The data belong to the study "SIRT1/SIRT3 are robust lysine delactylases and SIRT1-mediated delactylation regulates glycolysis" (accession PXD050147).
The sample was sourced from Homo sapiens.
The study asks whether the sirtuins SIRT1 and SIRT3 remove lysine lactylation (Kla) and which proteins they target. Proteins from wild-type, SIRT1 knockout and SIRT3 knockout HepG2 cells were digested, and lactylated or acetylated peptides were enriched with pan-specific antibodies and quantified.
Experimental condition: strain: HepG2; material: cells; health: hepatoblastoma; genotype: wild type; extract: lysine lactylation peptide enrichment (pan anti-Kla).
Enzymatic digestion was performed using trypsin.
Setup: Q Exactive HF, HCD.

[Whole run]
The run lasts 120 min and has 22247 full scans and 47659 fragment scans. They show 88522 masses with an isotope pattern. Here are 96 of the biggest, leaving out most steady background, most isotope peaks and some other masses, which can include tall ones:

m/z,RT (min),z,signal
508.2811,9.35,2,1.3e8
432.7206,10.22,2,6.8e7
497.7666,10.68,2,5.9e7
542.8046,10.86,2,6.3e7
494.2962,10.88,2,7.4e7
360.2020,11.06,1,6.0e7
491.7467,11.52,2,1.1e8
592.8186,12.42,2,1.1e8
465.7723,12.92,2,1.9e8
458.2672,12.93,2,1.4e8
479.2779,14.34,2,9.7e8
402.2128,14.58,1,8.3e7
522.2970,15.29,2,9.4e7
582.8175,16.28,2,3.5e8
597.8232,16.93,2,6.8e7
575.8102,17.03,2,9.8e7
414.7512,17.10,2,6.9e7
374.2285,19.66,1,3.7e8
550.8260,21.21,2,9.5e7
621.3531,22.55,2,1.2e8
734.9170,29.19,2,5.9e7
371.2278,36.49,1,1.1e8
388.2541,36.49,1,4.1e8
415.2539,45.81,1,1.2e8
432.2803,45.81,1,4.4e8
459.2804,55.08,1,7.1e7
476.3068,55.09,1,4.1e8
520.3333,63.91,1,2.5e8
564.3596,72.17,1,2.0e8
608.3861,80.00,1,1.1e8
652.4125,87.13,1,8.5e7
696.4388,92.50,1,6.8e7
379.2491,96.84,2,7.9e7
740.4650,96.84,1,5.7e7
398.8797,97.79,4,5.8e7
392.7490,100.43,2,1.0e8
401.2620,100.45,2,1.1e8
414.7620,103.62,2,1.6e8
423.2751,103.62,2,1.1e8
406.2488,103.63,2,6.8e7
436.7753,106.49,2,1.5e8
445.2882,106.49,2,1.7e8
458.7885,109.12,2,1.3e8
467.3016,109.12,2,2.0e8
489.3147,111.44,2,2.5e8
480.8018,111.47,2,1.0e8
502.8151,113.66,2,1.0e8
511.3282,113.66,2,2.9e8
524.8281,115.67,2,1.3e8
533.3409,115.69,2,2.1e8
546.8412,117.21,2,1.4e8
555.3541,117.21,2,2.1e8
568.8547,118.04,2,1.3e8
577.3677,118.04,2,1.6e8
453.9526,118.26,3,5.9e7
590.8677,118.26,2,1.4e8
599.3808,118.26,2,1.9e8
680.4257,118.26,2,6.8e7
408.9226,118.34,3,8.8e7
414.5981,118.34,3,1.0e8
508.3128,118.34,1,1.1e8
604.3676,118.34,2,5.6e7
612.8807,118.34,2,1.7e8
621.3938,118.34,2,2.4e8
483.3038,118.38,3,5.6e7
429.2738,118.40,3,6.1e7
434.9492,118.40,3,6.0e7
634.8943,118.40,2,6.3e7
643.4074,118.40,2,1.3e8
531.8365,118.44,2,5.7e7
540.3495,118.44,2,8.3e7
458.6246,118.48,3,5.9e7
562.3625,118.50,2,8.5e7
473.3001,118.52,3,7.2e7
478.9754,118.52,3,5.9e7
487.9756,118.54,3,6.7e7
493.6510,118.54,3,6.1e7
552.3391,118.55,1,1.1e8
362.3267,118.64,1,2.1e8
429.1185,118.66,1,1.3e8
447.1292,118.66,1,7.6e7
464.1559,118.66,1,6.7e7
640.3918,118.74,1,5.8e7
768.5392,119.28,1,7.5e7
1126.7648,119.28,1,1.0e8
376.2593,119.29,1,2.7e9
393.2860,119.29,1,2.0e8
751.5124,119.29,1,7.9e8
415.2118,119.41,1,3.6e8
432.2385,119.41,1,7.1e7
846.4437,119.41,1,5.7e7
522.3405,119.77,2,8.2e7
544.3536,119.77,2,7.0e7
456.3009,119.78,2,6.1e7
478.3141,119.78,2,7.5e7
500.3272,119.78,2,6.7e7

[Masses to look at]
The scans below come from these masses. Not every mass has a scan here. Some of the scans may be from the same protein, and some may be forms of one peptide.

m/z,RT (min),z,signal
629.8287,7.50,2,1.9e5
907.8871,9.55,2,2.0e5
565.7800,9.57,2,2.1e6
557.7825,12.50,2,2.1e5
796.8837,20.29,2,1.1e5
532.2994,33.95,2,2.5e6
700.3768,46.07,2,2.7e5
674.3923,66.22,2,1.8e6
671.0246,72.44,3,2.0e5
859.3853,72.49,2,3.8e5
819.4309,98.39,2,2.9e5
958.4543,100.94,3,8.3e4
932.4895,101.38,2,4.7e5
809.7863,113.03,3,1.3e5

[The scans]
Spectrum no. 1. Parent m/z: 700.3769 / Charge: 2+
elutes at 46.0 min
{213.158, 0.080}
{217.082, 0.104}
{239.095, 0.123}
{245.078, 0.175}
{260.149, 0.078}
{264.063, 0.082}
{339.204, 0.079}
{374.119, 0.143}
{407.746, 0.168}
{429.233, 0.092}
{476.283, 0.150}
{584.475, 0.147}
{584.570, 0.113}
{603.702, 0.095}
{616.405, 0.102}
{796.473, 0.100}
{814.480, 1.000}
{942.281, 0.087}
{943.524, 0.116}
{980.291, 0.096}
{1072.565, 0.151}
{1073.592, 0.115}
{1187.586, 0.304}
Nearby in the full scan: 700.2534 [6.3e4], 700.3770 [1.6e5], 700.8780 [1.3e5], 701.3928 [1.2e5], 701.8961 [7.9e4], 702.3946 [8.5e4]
Peak annotations:
| m/z | ion |
|---|---|
| 476.283 | y(3) +TK[+72.0211]R |
| 814.480 | y(6) +PQL |
| 407.746 | y(6)++ |
| 943.524 | y(7) +E |
| 1072.565 | y(8) +E |
| 1187.586 | y(9) +D |
| 213.158 | b(2) +LV |
| 796.473 | y(6)-H2O |
| 217.082 | internal-DE-CO |
| 245.078 | internal-DE |
| 339.204 | internal-PQL |
| 374.119 | internal-DEE |
Peptide matches: {"LVDEEPQLTK[+72.0211]R": "probable"}

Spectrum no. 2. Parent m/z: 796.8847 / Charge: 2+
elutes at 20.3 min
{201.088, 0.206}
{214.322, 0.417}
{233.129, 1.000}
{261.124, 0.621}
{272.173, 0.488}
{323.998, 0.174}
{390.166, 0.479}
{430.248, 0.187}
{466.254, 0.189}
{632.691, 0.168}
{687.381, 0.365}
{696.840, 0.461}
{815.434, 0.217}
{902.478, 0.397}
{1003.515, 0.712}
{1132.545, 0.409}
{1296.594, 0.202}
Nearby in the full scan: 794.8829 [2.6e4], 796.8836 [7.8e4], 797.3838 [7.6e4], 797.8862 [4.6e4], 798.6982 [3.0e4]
Peak annotations:
| m/z | ion |
|---|---|
| 272.173 | y(2) +PR |
| 430.248 | y(4) +GT |
| 687.381 | y(6) +GK[+72.0211] |
| 815.434 | y(7) +Q |
| 902.478 | y(8) +S |
| 1003.515 | y(9) +T |
| 1132.545 | y(10) +E |
| 696.840 | y(12)++ +PY |
| 201.088 | b(2) +AE |
| 233.129 | internal-PY-CO |
| 261.124 | internal-PY |
| 390.166 | internal-EPY |
Peptide matches: {"AEPYETSQGK[+72.0211]GTPR": "probable"}

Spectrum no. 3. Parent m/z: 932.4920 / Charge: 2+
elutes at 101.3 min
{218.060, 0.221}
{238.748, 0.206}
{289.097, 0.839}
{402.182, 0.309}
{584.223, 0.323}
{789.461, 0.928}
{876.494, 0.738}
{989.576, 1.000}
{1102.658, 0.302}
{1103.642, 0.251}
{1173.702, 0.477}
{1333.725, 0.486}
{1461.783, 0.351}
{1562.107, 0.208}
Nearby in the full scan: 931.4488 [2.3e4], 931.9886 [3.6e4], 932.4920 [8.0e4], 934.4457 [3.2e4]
Peak annotations:
| m/z | ion |
|---|---|
| 789.461 | y(6) |
| 876.494 | y(7) +S |
| 989.576 | y(8) +L |
| 1102.658 | y(9) +I |
| 1173.702 | y(10) +A |
| 1333.725 | y(11) +C[+57.0215] |
| 1461.783 | y(12) +Q |
| 218.060 | b(2) +GC[+57.0215] |
| 289.097 | b(3) +A |
| 402.182 | b(4) +L |
Peptide matches: {"GC[+57.0215]ALQC[+57.0215]AILSPAFK[+72.0211]VR with an M+1 precursor": "probable"}

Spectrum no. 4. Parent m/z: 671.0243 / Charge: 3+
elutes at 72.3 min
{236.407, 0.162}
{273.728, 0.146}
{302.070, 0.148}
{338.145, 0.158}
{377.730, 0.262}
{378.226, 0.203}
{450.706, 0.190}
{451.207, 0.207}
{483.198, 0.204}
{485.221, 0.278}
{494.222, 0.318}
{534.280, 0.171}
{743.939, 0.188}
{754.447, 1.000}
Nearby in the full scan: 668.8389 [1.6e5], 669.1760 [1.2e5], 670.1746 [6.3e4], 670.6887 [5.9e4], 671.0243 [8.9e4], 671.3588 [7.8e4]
Peak annotations:
| m/z | ion |
|---|---|
| 754.447 | y(8) |
| 377.730 | y(8)++ |
| 450.706 | b(7)++ |
| 494.222 | b(8)++ +S |
| 485.221 | b(8)-H2O++ |
| 451.207 | b(7)++ 13C |
Peptide matches: {"K[+72.0211]GVHC[+57.0215]VM[+15.9949]SLGVPGPATLAK with an M+1 precursor": "possible"}

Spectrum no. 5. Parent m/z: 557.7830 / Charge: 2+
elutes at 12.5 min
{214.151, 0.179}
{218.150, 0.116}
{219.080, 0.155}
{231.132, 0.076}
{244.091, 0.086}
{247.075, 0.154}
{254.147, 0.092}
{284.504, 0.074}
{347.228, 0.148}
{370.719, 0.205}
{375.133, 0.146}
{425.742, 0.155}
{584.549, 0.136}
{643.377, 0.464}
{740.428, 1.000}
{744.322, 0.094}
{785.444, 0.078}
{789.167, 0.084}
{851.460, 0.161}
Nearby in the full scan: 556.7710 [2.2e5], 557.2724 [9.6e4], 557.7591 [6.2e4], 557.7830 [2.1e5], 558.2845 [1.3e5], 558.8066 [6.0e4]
Peak annotations:
| m/z | ion |
|---|---|
| 347.228 | y(2) +K[+72.0211]K |
| 643.377 | y(5) +PQA |
| 740.428 | y(6) +P |
| 370.719 | y(6)++ |
| 247.075 | b(2) +MD |
| 375.133 | b(3) +Q |
| 851.460 | y(7)-NH3 |
| 219.080 | a(2) |
| 244.091 | internal-DQ |
Peptide matches: {"MDQPPQAK[+72.0211]K": "probable", "MDQPPQAKK[+72.0211]": "unlikely"}

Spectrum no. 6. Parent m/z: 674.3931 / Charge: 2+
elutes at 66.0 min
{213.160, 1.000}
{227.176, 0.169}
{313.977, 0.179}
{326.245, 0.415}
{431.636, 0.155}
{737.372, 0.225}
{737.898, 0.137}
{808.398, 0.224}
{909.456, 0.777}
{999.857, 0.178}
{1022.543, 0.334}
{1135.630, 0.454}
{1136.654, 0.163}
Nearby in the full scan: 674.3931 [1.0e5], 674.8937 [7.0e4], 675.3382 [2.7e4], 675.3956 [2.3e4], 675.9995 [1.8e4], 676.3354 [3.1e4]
Peak annotations:
| m/z | ion |
|---|---|
| 737.372 | y(6) |
| 808.398 | y(7) +A |
| 909.456 | y(8) +T |
| 1022.543 | y(9) +L |
| 1135.630 | y(10) +L |
| 213.160 | b(2) +LV |
| 326.245 | b(3) +L |
| 227.176 | internal-LL |
Peptide matches: {"LVLLTASK[+72.0211]DSTK": "unlikely"}

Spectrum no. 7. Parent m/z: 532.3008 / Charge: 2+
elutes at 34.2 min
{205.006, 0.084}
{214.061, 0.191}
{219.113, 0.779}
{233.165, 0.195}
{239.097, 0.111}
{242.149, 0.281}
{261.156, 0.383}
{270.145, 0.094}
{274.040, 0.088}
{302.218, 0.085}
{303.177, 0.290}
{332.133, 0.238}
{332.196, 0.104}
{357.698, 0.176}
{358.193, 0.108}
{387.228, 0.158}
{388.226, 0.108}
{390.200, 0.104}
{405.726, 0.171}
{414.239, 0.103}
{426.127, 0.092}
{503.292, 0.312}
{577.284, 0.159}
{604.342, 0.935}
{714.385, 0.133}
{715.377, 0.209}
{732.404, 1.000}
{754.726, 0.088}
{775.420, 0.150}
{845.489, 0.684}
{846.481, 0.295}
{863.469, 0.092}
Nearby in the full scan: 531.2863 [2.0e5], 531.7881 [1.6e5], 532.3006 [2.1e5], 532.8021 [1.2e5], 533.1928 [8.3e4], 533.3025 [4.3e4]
Peak annotations:
| m/z | ion |
|---|---|
| 303.177 | y(3) +GAR |
| 503.292 | y(4) +K[+72.0211] |
| 604.342 | y(5) +T |
| 732.404 | y(6) +Q |
| 845.489 | y(7) +L |
| 219.113 | b(2) +AF |
| 332.196 | b(3) +L |
| 714.385 | y(6)-H2O |
| 715.377 | y(6)-NH3 |
| 357.698 | y(6)-H2O++ |
| 358.193 | y(6)-NH3++ |
| 414.239 | y(7)-H2O++ |
| 242.149 | internal-LQ |
Peptide matches: {"AFLQTK[+72.0211]GAR": "probable"}

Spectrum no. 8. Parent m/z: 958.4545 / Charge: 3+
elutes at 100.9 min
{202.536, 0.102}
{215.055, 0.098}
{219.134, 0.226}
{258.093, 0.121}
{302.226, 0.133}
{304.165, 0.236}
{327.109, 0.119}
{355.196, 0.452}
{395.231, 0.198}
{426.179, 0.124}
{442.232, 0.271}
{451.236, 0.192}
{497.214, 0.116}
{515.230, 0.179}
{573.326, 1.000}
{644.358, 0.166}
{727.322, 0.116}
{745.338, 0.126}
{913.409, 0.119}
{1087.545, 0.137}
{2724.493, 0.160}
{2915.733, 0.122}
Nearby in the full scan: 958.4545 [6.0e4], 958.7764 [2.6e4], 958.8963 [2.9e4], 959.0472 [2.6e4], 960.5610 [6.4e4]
Peak annotations:
| m/z | ion |
|---|---|
| 219.134 | y(2) +SL |
| 573.326 | y(5) +PGK[+72.0211] |
| 644.358 | y(6) +A |
| 1087.545 | y(10) |
| 745.338 | b(8) |
| 727.322 | b(8)-H2O |
| 355.196 | internal-PGK[+72.0211] |
| 442.232 | internal-PGK[+72.0211]S |
| 515.230 | internal-PC[+57.0215]SVA |
Peptide matches: {"TEDSGLAAGPPEAAGENFAPC[+57.0215]SVAPGK[+72.0211]SL with an M+1 precursor": "possible"}

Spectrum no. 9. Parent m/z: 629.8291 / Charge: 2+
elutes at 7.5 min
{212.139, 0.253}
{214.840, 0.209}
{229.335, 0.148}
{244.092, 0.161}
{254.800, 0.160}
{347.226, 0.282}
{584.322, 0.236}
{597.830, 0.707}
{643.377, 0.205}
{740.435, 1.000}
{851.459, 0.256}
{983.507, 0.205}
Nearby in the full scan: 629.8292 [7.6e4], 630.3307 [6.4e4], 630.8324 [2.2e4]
Peak annotations:
| m/z | ion |
|---|---|
| 347.226 | y(2) +K[+72.0211]K |
| 643.377 | y(5) +PQA |
| 740.435 | y(6) +P |
| 983.507 | y(8) +DQ |
| 851.459 | y(7)-NH3 |
| 212.139 | b(2)-CH4SO |
| 597.830 | prec-CH4SO++ |
| 244.092 | internal-DQ |
Peptide matches: {"KM[+15.9949]DQPPQAK[+72.0211]K": "unlikely"}

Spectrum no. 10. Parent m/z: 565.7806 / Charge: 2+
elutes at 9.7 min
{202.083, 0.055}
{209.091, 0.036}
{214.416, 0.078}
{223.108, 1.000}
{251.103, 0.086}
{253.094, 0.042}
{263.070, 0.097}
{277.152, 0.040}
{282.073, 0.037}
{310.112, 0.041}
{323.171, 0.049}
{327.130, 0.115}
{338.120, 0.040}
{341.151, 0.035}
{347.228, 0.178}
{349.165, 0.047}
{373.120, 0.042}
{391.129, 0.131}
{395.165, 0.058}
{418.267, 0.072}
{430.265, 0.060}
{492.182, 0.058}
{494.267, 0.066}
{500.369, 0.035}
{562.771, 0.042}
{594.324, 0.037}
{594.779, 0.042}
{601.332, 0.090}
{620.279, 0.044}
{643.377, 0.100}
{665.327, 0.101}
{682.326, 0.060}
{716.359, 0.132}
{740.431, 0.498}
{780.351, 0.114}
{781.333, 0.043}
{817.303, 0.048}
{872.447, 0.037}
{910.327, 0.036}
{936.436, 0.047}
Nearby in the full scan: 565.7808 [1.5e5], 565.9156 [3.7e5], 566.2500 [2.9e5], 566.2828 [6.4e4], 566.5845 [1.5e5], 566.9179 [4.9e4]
Against scan 5, this peptide measures about 16.00 Da heavier. Shared peaks include scan 5's y(2), y(5) and y(6). Shifted by that mass: scan 5's b(2) to 263.070, b(3) to 391.129.
Peak annotations:
| m/z | ion |
|---|---|
| 347.228 | y(2) +K[+72.0211]K |
| 418.267 | y(3) +A |
| 643.377 | y(5) +PQ |
| 740.431 | y(6) +P |
| 263.070 | b(2) +M[+15.9949]D |
| 391.129 | b(3) +Q |
| 327.130 | b(3)-CH4SO |
| 373.120 | b(3)-H2O |
| 323.171 | internal-QPP |
| 594.324 | internal-PPQAK[+72.0211] |
Peptide matches: {"M[+15.9949]DQPPQAK[+72.0211]K": "likely"}

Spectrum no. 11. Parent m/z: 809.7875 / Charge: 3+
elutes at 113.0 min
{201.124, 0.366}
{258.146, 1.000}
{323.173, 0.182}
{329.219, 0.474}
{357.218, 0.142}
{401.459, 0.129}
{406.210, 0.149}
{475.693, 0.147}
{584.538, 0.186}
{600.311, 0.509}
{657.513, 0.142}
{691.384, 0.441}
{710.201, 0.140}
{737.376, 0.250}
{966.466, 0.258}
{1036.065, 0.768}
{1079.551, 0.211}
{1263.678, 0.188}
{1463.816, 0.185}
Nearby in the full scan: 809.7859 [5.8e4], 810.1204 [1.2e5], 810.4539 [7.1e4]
Peak annotations:
| m/z | ion |
|---|---|
| 600.311 | y(5) |
| 737.376 | y(6) +H |
| 966.466 | y(8) +QT |
| 1079.551 | y(9) +L |
| 1263.678 | y(11) +AL |
| 1463.816 | y(12) +K[+72.0211] |
| 1036.065 | y(19)++ |
| 201.124 | b(2) +SL |
| 258.146 | b(3) +G |
| 357.218 | b(4) +V |
| 329.219 | a(4) |
| 323.173 | internal-PGPA |
Peptide matches: {"SLGVPGPATLAK[+72.0211]ALLQTHPEAQR": "possible"}

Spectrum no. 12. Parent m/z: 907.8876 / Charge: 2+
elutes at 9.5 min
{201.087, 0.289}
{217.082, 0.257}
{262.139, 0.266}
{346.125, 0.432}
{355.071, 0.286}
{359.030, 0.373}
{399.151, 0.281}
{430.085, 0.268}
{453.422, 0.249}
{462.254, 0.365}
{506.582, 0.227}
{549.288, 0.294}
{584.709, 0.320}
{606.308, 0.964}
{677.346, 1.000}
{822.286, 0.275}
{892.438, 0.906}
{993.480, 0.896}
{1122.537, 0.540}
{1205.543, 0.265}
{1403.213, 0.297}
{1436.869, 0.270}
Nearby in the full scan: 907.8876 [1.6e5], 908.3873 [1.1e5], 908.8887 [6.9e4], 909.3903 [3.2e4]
Peak annotations:
| m/z | ion |
|---|---|
| 262.139 | y(2) +DK |
| 462.254 | y(3) +K[+72.0211] |
| 549.288 | y(4) +S |
| 606.308 | y(5) +G |
| 677.346 | y(6) +A |
| 892.438 | y(8) +SQ |
| 993.480 | y(9) +T |
| 1122.537 | y(10) +E |
| 201.087 | b(2) +AE |
| 822.286 | b(7) |
| 399.151 | b(4)-H2O |
| 217.082 | internal-ES |
| 346.125 | internal-ESE |
Peptide matches: {"AESEEM[+15.9949]ETSQAGSK[+72.0211]DK": "probable"}

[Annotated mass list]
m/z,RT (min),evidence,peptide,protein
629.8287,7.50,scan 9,KM[+15.9949]DQPPQAK[+72.0211]K (only a guess),"HSPA4, if the peptide is right"
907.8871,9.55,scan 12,AESEEM[+15.9949]ETSQAGSK[+72.0211]DK,HSPA4
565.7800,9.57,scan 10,M[+15.9949]DQPPQAK[+72.0211]K (uncertain),"HSPA4, if the peptide is right"
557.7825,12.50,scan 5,MDQPPQAK[+72.0211]K (site uncertain),HSPA4
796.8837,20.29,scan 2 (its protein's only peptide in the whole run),AEPYETSQGK[+72.0211]GTPR,TLK2 (rests on one peptide)
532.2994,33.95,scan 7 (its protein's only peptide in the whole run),AFLQTK[+72.0211]GAR,ZBTB7B (rests on one peptide)
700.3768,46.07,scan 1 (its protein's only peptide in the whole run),LVDEEPQLTK[+72.0211]R,ABCF2 (rests on one peptide)
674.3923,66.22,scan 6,LVLLTASK[+72.0211]DSTK (only a guess),"FLYWCH2, if the peptide is right"
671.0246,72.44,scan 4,K[+72.0211]GVHC[+57.0215]VM[+15.9949]SLGVPGPATLAK with an M+1 precursor (only a guess),"FLYWCH2, if the peptide is right"
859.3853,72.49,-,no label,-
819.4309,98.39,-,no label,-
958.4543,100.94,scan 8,TEDSGLAAGPPEAAGENFAPC[+57.0215]SVAPGK[+72.0211]SL with an M+1 precursor (only a guess),"FLYWCH2, if the peptide is right"
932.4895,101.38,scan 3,GC[+57.0215]ALQC[+57.0215]AILSPAFK[+72.0211]VR with an M+1 precursor,HSPA4 (or a close relative)
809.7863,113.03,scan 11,SLGVPGPATLAK[+72.0211]ALLQTHPEAQR (only a guess),"FLYWCH2, if the peptide is right"

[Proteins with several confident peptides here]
- Scans 3, 5 and 12: 3 peptides of Heat shock 70 kDa protein 4 (HSPA4, P34932). These scans cover residues 375-390, 544-559 and 561-569 of its 840 residues. 1 of the peptides could also come from a close relative. Scans 9 and 10 may belong here too.